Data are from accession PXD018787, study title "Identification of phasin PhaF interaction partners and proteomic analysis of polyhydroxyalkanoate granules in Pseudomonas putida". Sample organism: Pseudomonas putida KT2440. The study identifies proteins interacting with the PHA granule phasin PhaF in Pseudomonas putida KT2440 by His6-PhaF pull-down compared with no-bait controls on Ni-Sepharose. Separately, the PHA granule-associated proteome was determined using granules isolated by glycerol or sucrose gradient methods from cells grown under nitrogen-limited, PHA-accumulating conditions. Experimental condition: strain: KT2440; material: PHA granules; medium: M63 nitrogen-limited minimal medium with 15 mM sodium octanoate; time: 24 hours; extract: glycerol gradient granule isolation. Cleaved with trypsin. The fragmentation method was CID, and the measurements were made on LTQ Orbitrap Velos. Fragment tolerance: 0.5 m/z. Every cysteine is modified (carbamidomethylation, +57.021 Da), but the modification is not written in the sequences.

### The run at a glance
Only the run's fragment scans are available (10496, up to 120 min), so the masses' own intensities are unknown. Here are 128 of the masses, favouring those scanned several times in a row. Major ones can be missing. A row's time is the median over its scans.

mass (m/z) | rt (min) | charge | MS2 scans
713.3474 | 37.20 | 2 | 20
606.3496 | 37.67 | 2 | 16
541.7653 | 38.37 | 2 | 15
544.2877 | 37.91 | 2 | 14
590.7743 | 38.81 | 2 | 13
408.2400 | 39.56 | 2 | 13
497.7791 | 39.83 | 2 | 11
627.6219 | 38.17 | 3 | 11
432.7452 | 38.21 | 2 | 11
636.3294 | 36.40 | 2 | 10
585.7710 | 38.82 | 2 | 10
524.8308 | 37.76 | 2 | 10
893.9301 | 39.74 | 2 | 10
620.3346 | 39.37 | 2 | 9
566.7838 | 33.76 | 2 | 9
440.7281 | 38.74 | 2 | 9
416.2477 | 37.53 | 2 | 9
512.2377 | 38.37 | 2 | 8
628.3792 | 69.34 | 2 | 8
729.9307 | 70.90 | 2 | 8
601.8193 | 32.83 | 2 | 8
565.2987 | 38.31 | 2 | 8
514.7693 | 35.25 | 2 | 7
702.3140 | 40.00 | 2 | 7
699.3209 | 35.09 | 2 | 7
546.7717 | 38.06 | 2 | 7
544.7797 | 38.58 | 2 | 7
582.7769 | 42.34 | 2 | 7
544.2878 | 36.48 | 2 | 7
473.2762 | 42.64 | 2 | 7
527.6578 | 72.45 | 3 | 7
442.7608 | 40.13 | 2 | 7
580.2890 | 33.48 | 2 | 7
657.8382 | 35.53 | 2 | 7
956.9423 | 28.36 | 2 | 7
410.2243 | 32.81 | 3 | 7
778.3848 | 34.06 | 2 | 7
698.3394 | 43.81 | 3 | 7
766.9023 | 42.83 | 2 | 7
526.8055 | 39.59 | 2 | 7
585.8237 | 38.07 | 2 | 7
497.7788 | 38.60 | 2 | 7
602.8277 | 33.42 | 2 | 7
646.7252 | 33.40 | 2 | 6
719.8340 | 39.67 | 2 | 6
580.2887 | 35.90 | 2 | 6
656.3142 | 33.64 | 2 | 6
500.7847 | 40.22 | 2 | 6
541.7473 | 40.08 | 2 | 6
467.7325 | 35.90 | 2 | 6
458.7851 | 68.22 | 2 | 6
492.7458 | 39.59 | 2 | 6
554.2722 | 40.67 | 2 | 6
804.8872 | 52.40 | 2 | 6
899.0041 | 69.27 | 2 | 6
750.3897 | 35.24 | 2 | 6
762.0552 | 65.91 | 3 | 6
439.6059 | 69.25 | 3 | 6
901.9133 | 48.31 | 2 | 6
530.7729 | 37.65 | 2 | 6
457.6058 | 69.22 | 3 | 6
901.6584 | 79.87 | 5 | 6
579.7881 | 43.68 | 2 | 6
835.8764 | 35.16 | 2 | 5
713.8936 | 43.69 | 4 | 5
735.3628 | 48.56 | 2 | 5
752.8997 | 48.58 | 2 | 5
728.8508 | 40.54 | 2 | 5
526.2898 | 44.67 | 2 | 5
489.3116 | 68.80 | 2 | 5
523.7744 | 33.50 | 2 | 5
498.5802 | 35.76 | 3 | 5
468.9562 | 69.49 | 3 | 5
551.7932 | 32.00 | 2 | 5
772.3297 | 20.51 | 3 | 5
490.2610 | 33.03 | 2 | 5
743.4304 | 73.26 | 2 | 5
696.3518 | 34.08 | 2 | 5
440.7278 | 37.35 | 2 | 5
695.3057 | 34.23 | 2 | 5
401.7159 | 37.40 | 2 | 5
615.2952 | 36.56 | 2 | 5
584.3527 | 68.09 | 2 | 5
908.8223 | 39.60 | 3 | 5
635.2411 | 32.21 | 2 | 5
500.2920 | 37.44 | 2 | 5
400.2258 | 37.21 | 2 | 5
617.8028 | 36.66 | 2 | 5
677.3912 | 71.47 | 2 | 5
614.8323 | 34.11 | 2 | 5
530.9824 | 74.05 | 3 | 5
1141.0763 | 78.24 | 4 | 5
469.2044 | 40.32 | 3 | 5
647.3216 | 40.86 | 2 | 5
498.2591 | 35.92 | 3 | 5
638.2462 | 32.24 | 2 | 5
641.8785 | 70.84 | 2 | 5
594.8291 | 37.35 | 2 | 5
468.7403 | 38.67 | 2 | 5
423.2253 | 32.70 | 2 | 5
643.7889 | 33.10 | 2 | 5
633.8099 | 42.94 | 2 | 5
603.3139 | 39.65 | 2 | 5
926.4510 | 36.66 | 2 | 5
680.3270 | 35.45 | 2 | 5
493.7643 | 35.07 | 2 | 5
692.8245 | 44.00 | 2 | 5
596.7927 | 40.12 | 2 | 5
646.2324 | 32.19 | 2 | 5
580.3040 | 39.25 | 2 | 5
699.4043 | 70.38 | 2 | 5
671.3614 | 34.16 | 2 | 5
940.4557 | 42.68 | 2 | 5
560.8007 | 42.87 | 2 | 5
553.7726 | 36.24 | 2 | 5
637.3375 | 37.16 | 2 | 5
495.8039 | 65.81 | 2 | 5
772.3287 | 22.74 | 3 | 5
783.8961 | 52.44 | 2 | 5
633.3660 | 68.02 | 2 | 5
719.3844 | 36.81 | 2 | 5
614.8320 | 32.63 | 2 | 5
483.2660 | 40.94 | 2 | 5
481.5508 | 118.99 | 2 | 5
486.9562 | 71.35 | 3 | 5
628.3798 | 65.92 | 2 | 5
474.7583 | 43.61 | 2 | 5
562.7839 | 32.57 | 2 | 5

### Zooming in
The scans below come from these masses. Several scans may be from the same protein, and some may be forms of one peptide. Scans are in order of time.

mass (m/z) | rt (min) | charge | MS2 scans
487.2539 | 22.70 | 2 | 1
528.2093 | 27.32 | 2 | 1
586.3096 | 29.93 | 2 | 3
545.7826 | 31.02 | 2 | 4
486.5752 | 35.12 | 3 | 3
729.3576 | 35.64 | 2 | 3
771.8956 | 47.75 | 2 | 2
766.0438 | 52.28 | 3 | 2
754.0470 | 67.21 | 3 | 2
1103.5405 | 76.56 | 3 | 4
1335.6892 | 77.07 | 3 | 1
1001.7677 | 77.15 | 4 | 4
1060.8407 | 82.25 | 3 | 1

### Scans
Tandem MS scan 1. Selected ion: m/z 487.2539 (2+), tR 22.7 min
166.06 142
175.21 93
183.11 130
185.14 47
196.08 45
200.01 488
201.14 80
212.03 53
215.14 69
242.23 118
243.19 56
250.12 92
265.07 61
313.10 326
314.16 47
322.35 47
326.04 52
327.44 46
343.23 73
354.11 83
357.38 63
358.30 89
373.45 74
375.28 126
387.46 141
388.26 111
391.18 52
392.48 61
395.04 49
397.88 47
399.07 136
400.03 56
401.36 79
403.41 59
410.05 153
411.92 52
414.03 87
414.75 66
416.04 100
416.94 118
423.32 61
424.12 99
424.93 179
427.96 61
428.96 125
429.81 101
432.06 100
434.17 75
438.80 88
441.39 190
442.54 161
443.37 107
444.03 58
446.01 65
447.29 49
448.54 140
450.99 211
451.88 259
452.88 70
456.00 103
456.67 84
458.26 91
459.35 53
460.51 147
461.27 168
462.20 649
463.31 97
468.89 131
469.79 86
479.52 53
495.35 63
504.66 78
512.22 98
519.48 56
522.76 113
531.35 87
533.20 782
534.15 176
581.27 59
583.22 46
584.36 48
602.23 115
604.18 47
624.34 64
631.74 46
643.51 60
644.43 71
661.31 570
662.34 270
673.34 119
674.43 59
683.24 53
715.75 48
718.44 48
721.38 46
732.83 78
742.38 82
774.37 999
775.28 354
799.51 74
Annotation:
m/z 175.21: y1
m/z 183.11: b2-17
m/z 200.01: b2
m/z 313.10: b3
m/z 375.28: y3
m/z 451.88: y8^2
m/z 462.20: y4
m/z 463.31: y4 M+1
m/z 512.22: b5
m/z 533.20: y5
m/z 534.15: y5 M+1
m/z 581.27: b6-18
m/z 661.31: y6
m/z 662.34: y6 M+1
m/z 774.37: y7
m/z 775.28: y7 M+1
Sequence: AQLQASAER (almost certain)

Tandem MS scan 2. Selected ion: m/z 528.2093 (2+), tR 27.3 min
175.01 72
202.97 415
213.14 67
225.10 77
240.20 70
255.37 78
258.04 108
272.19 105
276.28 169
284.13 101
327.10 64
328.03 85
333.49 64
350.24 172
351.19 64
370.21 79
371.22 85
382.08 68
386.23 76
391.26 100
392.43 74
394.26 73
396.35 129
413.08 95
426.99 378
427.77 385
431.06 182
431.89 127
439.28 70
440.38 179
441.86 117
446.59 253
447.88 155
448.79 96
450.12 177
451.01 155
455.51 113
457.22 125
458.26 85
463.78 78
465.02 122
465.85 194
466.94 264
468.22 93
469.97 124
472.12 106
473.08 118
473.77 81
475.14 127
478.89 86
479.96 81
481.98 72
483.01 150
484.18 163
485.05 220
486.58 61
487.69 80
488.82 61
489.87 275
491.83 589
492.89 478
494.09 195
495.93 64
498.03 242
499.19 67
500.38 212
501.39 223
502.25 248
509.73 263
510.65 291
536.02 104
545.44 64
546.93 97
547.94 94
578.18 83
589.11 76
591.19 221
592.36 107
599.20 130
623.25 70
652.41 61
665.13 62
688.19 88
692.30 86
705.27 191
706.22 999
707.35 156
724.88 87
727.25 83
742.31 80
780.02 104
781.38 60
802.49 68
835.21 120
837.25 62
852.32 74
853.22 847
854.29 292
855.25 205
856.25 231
Annotation:
m/z 175.01: a2
m/z 202.97: b2
m/z 276.28: y2
m/z 350.24: b3
m/z 391.26: y3
m/z 426.99: y7^2
m/z 465.02: b4
m/z 536.02: b5
m/z 591.19: y5
m/z 592.36: y5 M+1
m/z 665.13: b6
m/z 706.22: y6
m/z 707.35: y6 M+1
m/z 853.22: y7
m/z 854.29: y7 M+1
Sequence: SDFN(deam)AEDEK (almost certain)

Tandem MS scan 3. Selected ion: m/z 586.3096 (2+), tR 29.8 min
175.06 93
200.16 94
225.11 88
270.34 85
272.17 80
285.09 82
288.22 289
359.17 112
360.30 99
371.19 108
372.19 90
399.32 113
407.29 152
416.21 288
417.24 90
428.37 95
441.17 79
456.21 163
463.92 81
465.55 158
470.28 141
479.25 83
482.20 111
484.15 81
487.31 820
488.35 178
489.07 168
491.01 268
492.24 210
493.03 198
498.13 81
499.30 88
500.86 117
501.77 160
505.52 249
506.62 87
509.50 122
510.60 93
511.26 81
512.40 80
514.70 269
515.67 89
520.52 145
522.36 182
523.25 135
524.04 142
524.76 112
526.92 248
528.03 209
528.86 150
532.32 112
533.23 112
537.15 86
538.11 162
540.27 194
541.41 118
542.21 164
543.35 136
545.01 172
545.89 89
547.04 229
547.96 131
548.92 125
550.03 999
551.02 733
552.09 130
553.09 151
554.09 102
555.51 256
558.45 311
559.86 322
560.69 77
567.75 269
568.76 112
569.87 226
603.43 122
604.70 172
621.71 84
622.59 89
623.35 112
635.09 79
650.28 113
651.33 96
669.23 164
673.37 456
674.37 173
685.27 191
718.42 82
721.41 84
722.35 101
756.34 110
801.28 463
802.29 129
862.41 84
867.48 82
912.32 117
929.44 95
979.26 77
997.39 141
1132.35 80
Annotation:
m/z 175.06: y1
m/z 225.11: b3-18
m/z 288.22: y2
m/z 371.19: b4
m/z 416.21: y3
m/z 417.24: y3 M+1
m/z 470.28: y4-17
m/z 482.20: b5-17
m/z 487.31: y4
m/z 488.35: y4 M+1
m/z 500.86: y9^2
m/z 673.37: y6
m/z 674.37: y6 M+1
m/z 685.27: b7
m/z 756.34: b8
m/z 801.28: y7
m/z 802.29: y7 M+1
m/z 929.44: y8
m/z 997.39: b10
Sequence: GNAQQSVAQIR (almost certain)

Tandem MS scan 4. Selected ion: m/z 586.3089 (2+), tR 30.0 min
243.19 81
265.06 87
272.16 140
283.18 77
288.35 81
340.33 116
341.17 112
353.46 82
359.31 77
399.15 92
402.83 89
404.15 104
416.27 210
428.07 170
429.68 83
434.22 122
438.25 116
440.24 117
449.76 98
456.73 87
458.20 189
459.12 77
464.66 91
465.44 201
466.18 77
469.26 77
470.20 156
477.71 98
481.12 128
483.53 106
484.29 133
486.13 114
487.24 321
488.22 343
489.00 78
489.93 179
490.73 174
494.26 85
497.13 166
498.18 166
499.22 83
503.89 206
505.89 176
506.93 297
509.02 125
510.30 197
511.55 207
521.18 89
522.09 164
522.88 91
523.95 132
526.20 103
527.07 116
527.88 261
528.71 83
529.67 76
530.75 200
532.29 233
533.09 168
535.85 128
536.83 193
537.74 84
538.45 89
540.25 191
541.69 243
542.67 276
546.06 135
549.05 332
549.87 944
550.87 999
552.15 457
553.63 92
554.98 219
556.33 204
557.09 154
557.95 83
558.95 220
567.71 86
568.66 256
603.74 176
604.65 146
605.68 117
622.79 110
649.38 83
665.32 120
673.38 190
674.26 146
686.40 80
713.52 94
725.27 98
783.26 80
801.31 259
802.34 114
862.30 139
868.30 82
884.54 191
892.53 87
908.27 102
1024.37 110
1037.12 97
Same precursor as scan 3 and at about the same time. Shared peaks include that scan's y2, y3, y4, y6 and y7.
Annotation:
m/z 243.19: b3
m/z 288.35: y2
m/z 416.27: y3
m/z 469.26: y4-18
m/z 487.24: y4
m/z 549.05: y10-18^2
m/z 673.38: y6
m/z 783.26: y7-18
m/z 801.31: y7
m/z 802.34: y7 M+1
m/z 884.54: b9
Sequence: GNAQQSVAQIR (highly likely)

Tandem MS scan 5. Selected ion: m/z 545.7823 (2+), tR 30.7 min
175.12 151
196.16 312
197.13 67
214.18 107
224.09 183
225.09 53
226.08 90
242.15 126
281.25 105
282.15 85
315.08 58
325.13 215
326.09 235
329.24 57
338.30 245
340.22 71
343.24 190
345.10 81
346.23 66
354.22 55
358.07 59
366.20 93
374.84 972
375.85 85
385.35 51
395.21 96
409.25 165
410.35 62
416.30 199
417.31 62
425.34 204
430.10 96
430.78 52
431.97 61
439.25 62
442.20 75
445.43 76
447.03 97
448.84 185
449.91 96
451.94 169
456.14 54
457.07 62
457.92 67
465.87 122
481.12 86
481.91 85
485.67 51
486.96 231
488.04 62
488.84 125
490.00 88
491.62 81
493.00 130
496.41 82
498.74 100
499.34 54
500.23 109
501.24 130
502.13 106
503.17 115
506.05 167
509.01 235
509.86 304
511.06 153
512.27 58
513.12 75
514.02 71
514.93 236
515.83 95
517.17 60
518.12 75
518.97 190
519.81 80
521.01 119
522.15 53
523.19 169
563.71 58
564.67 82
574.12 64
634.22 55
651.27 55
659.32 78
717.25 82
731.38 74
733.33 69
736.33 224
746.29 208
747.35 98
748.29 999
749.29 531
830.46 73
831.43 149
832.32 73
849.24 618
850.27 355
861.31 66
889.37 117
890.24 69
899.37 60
Annotation:
m/z 175.12: y1
m/z 214.18: a2
m/z 224.09: b2-18
m/z 242.15: b2
m/z 315.08: a3
m/z 325.13: b3-18
m/z 326.09: b3-17 or y5^2
m/z 338.30: y2
m/z 343.24: b3
m/z 374.84: y6^2
m/z 409.25: y3
m/z 410.35: y3 M+1
m/z 425.34: y7^2
m/z 523.19: y4
m/z 634.22: y5-17
m/z 651.27: y5
m/z 731.38: y6-17
m/z 736.33: b7-17
m/z 748.29: y6
m/z 749.29: y6 M+1
m/z 849.24: y7
m/z 850.27: y7 M+1
m/z 899.37: b8-17
Sequence: QITPQNAYR (almost certain)

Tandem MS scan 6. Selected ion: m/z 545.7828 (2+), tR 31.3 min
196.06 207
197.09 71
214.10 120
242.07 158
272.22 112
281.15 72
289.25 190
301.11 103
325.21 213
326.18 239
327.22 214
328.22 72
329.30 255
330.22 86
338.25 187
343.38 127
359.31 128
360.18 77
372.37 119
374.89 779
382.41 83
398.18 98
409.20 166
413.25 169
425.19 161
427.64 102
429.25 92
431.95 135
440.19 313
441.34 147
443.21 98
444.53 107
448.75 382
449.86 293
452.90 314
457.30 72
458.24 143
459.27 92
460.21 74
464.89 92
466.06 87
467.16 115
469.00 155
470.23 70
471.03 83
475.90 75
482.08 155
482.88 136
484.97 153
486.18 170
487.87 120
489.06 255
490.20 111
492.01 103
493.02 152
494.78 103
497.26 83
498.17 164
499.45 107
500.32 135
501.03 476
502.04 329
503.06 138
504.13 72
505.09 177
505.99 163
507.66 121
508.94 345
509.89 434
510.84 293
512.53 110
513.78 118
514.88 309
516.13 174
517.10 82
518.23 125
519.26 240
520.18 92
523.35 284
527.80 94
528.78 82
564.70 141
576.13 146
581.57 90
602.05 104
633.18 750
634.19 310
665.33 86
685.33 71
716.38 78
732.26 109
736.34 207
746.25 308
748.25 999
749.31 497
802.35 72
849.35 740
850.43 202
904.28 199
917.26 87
The same precursor as scan 5. Recurring here: scan 5's b2, y2, y3, y4, y6, y6^2 and y7.
Annotation:
m/z 214.10: a2
m/z 242.07: b2
m/z 325.21: b3-18
m/z 326.18: b3-17 or y5^2
m/z 338.25: y2
m/z 374.89: y6^2
m/z 409.20: y3
m/z 440.19: b4
m/z 523.35: y4
m/z 736.34: b7-17
m/z 748.25: y6
m/z 749.31: y6 M+1
m/z 849.35: y7
m/z 850.43: y7 M+1
Sequence: QITPQNAYR (almost certain)

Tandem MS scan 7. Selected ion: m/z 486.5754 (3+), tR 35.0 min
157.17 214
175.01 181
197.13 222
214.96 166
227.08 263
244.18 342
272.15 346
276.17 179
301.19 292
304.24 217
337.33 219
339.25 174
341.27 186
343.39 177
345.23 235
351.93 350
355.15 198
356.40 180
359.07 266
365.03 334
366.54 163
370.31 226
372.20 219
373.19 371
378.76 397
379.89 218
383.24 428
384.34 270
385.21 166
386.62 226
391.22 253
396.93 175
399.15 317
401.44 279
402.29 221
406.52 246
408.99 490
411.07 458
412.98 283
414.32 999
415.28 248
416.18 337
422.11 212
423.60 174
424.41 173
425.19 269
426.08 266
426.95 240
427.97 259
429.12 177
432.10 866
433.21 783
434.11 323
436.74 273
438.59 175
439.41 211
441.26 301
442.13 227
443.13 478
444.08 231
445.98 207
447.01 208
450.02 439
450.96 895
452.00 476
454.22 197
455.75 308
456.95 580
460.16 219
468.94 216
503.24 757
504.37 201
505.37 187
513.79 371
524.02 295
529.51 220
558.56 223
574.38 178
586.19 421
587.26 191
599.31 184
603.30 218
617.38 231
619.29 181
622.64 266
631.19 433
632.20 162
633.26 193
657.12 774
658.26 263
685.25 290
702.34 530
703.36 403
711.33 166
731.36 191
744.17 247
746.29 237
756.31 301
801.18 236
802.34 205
Annotation:
m/z 175.01: y1
m/z 214.96: b2
m/z 272.15: y2
m/z 378.76: b8^2
m/z 414.32: b9^2
m/z 432.10: y3
m/z 436.74: y8^2
m/z 503.24: y4
m/z 504.37: y4 M+1
m/z 513.79: b11^2
m/z 586.19: b6
m/z 587.26: b6 M+1
m/z 631.19: y5
m/z 632.20: y5 M+1
m/z 657.12: b7
m/z 658.26: b7 M+1
m/z 702.34: y6
m/z 756.31: b8
m/z 801.18: y7
Sequence: ITDAGQAVAQACPR (almost certain)

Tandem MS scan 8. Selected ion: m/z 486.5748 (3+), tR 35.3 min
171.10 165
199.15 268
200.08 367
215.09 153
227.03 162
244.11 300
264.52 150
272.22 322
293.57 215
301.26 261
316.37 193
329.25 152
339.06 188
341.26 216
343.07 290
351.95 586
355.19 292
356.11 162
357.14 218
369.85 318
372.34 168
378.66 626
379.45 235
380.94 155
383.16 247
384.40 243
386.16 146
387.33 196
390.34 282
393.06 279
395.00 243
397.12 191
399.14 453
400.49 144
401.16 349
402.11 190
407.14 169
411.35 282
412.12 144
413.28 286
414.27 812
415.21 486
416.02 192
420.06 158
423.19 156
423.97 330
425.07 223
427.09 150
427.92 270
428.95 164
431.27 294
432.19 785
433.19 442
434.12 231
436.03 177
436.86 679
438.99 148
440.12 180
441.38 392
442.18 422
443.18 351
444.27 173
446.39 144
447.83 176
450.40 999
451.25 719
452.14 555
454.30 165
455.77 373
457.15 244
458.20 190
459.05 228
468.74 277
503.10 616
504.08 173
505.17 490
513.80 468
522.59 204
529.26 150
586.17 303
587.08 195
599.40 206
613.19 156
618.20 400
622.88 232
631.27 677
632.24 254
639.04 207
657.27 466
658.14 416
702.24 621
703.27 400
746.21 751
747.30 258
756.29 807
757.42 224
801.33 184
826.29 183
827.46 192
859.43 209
The same precursor as scan 7 and at about the same time. Shared peaks include scan 7's b11^2, y2, y3, y4, y5, y6, y7 and y8^2.
Annotation:
m/z 215.09: b2
m/z 272.22: y2
m/z 329.25: b7^2
m/z 378.66: b8^2
m/z 383.16: b4-18
m/z 401.16: b4 or y7^2
m/z 414.27: b9^2
m/z 432.19: y3
m/z 436.86: y8^2
m/z 440.12: b5-18
m/z 503.10: y4
m/z 504.08: y4 M+1
m/z 513.80: b11^2
m/z 529.26: y10^2
m/z 586.17: b6
m/z 613.19: y5-18 or y12-18^2
m/z 631.27: y5
m/z 632.24: y5 M+1
m/z 657.27: b7
m/z 702.24: y6
m/z 756.29: b8
m/z 757.42: b8 M+1
m/z 801.33: y7
m/z 827.46: b9
Sequence: ITDAGQAVAQACPR (almost certain)

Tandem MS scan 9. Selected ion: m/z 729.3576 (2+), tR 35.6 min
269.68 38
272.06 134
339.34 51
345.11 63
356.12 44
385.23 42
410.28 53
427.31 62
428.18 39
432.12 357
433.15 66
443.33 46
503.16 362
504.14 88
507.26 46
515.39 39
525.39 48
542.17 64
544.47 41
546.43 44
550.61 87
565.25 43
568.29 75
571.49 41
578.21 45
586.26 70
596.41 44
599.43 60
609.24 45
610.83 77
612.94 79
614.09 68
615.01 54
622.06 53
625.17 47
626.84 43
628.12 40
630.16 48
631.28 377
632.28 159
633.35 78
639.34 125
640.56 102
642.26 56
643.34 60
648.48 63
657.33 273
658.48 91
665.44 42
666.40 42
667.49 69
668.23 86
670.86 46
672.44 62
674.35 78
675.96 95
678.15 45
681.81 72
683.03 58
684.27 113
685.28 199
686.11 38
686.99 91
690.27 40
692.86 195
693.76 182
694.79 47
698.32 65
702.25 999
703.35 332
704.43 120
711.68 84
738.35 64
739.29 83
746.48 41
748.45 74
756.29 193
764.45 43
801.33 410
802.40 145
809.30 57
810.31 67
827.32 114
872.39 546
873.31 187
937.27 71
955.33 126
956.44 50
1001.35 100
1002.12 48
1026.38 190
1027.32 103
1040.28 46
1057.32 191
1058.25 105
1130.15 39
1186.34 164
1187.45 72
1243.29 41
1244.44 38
Same neutral mass as scan 8, in a different charge state and at about the same time. Shared peaks include that scan's b8, b9, y2, y3, y4, y5, y6 and y7.
Annotation:
m/z 272.06: y2
m/z 432.12: y3
m/z 433.15: y3 M+1
m/z 503.16: y4
m/z 504.14: y4 M+1
m/z 586.26: b6
m/z 631.28: y5
m/z 632.28: y5 M+1
m/z 657.33: b7
m/z 658.48: b7 M+1
m/z 684.27: y6-18
m/z 685.28: y6-17
m/z 686.11: y6-17 M+1
m/z 702.25: y6
m/z 703.35: y6 M+1
m/z 738.35: b8-18
m/z 739.29: b8-17
m/z 756.29: b8
m/z 801.33: y7
m/z 802.40: y7 M+1
m/z 809.30: b9-18
m/z 810.31: b9-17
m/z 827.32: b9
m/z 872.39: y8
m/z 873.31: y8 M+1
m/z 955.33: b10
m/z 956.44: b10 M+1
m/z 1026.38: b11
m/z 1027.32: b11 M+1
m/z 1057.32: y10
m/z 1058.25: y10 M+1
m/z 1186.34: b12
m/z 1187.45: b12 M+1
Sequence: ITDAGQAVAQACPR (almost certain)

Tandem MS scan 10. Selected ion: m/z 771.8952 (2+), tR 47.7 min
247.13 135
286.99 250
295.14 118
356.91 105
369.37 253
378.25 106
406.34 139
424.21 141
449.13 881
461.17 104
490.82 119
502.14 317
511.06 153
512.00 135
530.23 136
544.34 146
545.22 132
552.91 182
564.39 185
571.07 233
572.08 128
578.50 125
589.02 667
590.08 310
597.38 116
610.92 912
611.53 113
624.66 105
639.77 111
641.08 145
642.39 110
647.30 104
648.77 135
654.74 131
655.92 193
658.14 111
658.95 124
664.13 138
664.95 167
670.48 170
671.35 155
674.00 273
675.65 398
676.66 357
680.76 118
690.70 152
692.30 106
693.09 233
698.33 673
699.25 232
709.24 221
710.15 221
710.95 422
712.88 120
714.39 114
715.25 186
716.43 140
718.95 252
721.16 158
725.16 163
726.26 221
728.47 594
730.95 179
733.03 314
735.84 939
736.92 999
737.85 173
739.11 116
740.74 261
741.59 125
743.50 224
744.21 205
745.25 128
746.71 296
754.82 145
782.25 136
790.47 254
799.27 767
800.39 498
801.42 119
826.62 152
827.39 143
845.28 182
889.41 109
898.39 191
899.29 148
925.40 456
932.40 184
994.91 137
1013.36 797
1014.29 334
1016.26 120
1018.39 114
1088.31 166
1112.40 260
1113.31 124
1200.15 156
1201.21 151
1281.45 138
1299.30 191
Annotation:
m/z 502.14: a5
m/z 530.23: b5
m/z 698.33: y6
m/z 699.25: y6 M+1
m/z 726.26: b7-18
m/z 728.47: y13^2
m/z 744.21: b7
m/z 745.25: b7 M+1
m/z 799.27: y7
m/z 800.39: y7 M+1
m/z 845.28: b8
m/z 898.39: y8
m/z 1013.36: y9
m/z 1014.29: y9 M+1
m/z 1112.40: y10
m/z 1113.31: y10 M+1
m/z 1281.45: b12-18
Sequence: STEIVDVTPEEVPK (almost certain)

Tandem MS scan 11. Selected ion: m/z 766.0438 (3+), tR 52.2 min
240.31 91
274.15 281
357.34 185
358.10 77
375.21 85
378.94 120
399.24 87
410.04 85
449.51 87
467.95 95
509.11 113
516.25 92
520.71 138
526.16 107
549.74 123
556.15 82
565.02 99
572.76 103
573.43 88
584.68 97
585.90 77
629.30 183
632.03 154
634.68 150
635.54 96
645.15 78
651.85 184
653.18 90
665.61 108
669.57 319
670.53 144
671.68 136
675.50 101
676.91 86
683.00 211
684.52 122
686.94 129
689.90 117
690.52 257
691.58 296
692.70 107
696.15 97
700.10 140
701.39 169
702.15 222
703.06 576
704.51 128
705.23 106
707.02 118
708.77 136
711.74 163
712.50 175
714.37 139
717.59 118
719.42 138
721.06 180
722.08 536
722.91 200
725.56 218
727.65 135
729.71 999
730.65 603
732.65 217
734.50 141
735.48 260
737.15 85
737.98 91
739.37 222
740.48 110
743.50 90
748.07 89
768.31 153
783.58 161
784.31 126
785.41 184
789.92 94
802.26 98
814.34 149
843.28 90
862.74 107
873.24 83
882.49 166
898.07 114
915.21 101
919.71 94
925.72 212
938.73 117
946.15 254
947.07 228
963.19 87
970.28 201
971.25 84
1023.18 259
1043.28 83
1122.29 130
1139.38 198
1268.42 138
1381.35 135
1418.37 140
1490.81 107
Annotation:
m/z 274.15: b3
m/z 357.34: y3
m/z 520.71: b10^2
m/z 691.58: b13^2
m/z 714.37: b7
m/z 814.34: y7
Sequence: TGDLPTENDPVELTNQNTPLK (almost certain)

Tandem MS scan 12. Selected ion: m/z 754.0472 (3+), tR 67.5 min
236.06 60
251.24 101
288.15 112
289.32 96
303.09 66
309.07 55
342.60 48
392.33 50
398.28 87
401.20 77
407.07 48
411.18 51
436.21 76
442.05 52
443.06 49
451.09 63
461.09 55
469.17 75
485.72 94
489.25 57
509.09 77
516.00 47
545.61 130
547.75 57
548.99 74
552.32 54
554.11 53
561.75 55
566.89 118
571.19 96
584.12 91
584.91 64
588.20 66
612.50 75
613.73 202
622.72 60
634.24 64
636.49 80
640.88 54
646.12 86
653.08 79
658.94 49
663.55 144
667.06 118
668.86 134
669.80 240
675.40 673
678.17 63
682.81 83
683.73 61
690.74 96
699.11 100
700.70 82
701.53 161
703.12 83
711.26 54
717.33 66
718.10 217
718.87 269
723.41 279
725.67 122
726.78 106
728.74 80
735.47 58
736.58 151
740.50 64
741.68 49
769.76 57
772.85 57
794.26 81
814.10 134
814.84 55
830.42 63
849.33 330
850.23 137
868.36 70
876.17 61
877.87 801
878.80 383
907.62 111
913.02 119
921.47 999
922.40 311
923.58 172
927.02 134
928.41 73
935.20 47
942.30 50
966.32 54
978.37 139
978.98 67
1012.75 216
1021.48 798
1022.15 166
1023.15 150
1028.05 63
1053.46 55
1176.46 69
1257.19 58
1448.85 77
Annotation:
m/z 288.15: b3-18
m/z 401.20: b4-18
m/z 566.89: y15^3
m/z 634.24: b7
m/z 636.49: b13-18^2
m/z 675.40: y12^2
m/z 723.41: y6
m/z 814.10: y14^2
m/z 849.33: y15^2
m/z 877.87: y16^2
m/z 921.47: y17^2
m/z 978.37: y18^2
m/z 1012.75: y19-18^2
m/z 1021.48: y19^2
Sequence: AFSLSGAYNIGAHTFTLAYQK (almost certain)

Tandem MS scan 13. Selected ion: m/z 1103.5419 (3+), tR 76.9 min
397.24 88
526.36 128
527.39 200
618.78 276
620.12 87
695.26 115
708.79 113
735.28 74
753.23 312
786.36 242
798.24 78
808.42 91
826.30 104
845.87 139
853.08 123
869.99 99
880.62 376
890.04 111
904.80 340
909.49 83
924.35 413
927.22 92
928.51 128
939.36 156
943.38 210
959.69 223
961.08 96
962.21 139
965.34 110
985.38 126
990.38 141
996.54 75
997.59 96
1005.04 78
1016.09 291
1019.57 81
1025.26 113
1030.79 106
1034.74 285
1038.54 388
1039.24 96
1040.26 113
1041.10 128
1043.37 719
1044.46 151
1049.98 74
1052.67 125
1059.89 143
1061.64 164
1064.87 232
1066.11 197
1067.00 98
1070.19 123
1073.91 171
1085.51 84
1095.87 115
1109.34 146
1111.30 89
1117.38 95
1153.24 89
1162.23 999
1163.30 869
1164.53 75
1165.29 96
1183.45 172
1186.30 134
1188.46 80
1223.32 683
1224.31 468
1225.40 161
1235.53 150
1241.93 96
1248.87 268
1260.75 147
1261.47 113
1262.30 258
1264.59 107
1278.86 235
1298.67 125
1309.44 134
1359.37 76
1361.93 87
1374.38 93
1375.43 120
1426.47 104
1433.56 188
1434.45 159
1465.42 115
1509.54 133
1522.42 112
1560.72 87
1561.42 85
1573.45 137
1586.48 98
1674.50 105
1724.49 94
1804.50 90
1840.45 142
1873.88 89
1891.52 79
Annotation:
m/z 735.28: y6-18
m/z 753.23: y6
m/z 853.08: b7
m/z 939.36: b16^2
m/z 1039.24: b8
m/z 1043.37: y18^2
m/z 1064.87: b19-18^2
m/z 1073.91: b19^2
m/z 1162.23: y9
m/z 1163.30: y9 M+1
m/z 1223.32: b10
m/z 1224.31: b10 M+1
m/z 1261.47: y10
m/z 1278.86: b22^2
m/z 1374.38: y11
m/z 1433.56: b12
m/z 1434.45: b12 M+1
m/z 1509.54: y26^2
Sequence: KYYANVNWALPISDNQGLVFDFNIYDTK (highly likely)

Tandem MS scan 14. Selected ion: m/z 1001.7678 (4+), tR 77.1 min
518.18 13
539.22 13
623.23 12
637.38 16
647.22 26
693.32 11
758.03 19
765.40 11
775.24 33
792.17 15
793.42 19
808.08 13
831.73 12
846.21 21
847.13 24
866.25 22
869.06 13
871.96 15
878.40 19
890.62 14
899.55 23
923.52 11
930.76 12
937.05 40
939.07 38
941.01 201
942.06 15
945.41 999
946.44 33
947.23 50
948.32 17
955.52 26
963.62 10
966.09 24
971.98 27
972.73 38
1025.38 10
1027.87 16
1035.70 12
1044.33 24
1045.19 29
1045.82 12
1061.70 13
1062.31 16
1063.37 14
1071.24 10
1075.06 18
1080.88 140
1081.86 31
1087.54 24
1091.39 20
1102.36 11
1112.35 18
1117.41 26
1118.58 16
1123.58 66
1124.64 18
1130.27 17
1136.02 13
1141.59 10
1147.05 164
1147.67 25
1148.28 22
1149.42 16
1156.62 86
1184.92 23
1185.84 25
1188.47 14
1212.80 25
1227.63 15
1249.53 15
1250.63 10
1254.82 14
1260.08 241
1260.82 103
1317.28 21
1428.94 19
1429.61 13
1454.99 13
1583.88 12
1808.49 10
Annotation:
m/z 647.22: y5
m/z 775.24: y6
m/z 846.21: y7
m/z 899.55: y16^2
m/z 1080.88: y30^3
m/z 1147.05: y32^3 or y21-18^2
m/z 1212.80: y22^2
m/z 1260.08: y35^3
Sequence: LLPEIAQGTLITSNEIEGLTLHAGHFTSLTAQEQTNR (almost certain)

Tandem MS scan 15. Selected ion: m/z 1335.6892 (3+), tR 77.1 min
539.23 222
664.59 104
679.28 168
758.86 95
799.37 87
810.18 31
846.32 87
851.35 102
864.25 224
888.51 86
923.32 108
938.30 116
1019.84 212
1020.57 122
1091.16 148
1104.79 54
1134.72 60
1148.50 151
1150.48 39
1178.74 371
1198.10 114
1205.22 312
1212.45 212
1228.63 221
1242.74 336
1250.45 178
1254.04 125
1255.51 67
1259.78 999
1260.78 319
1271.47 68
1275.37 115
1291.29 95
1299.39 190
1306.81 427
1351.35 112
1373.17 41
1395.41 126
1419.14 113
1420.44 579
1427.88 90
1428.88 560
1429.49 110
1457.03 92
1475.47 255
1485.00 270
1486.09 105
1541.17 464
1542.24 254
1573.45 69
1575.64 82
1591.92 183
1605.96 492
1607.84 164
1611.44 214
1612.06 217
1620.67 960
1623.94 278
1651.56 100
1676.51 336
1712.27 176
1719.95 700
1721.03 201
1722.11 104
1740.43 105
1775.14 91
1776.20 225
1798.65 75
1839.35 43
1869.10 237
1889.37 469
Annotation:
m/z 846.32: y7
m/z 923.32: b9
m/z 1212.45: y22^2
m/z 1420.44: b27-18^2
m/z 1429.49: b27^2
m/z 1485.00: y27^2
m/z 1541.17: y28^2
m/z 1591.92: y29^2
m/z 1611.44: y30-18^2
m/z 1620.67: y30^2
m/z 1719.95: y32^2
m/z 1889.37: y35^2
Sequence: LLPEIAQGTLITSNEIEGLTLHAGHFTSLTAQEQTNR picked at isotope +1 (highly likely)

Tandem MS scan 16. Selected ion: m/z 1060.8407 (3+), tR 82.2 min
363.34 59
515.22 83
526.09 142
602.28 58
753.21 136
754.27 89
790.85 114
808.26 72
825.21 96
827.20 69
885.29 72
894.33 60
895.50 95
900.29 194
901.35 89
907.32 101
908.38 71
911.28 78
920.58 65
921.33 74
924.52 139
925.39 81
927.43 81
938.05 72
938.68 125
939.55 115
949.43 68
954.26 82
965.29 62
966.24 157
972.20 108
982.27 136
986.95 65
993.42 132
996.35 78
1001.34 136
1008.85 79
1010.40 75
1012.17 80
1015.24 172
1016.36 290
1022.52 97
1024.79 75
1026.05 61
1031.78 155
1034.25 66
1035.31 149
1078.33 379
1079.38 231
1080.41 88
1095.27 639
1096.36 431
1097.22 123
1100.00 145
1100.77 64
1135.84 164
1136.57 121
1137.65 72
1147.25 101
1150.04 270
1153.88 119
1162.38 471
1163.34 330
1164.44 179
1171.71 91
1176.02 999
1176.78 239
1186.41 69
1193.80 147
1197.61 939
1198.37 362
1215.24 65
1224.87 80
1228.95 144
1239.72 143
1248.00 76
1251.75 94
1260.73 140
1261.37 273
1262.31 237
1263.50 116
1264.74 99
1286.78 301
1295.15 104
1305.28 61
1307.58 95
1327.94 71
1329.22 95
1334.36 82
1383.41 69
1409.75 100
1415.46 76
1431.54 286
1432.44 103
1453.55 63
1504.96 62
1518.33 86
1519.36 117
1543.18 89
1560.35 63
Relative to scan 13, the neutral mass is about 128.10 Da lighter. Recurring here: that scan's y6, y9 and y10. Shifted by that mass: that scan's b8 to 911.28 (b7 here), b10 to 1095.27 (b9 here).
Annotation:
m/z 526.09: y4
m/z 753.21: y6
m/z 900.29: y7
m/z 901.35: y7 M+1
m/z 911.28: b7
m/z 954.26: a8
m/z 965.29: b8-17
m/z 982.27: b8
m/z 1015.24: y8
m/z 1078.33: b9-17
m/z 1079.38: b9-17 M+1
m/z 1095.27: b9
m/z 1096.36: b9 M+1
m/z 1100.00: y19^2
m/z 1162.38: y9
m/z 1163.34: y9 M+1
m/z 1228.95: y21^2
m/z 1261.37: y10
m/z 1262.31: y10 M+1
m/z 1327.94: b23^2
m/z 1409.75: b24^2
m/z 1431.54: y12
m/z 1432.44: y12 M+1
Sequence: YYANVNWALPISDNQGLVFDFNIYDTK (almost certain)

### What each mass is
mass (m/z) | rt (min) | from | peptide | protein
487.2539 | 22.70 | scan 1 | AQLQASAER | Methyl-accepting chemotaxis transducer (Q88LV8)
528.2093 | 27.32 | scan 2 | SDFN(deam)AEDEK | oprD
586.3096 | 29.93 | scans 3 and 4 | GNAQQSVAQIR | Methyl-accepting chemotaxis transducer (Q88LV8)
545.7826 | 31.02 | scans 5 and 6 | QITPQNAYR | gcd
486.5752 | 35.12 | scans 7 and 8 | ITDAGQAVAQACPR | gcd
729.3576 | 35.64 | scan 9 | ITDAGQAVAQACPR | gcd
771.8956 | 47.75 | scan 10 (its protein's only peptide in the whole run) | STEIVDVTPEEVPK | lpxH (rests on one peptide)
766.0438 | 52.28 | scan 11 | TGDLPTENDPVELTNQNTPLK | gcd
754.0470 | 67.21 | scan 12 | AFSLSGAYNIGAHTFTLAYQK | oprD
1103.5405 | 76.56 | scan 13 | KYYANVNWALPISDNQGLVFDFNIYDTK | oprD
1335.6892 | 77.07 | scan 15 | LLPEIAQGTLITSNEIEGLTLHAGHFTSLTAQEQTNR picked at isotope +1 | oprD
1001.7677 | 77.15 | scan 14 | LLPEIAQGTLITSNEIEGLTLHAGHFTSLTAQEQTNR | oprD
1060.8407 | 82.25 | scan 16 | YYANVNWALPISDNQGLVFDFNIYDTK | oprD

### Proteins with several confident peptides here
- Scans 1, 3 and 4: 2 peptides of Methyl-accepting chemotaxis transducer (PP_1819, Q88LV8). These scans cover residues 262-270 and 541-551 of its 646 residues.
- Scans 2, 12, 13, 14, 15 and 16: 5 peptides of Basic-amino-acid specific porin OprD (oprD, Q88NK1). These scans cover residues 154-190, 226-253, 272-292 and 318-326 of its 421 residues.
- Scans 5, 6, 7, 8, 9 and 11: 3 peptides of Quinoprotein glucose dehydrogenase (gcd, Q88MX4). These scans cover residues 188-196, 205-225 and 294-307 of its 803 residues.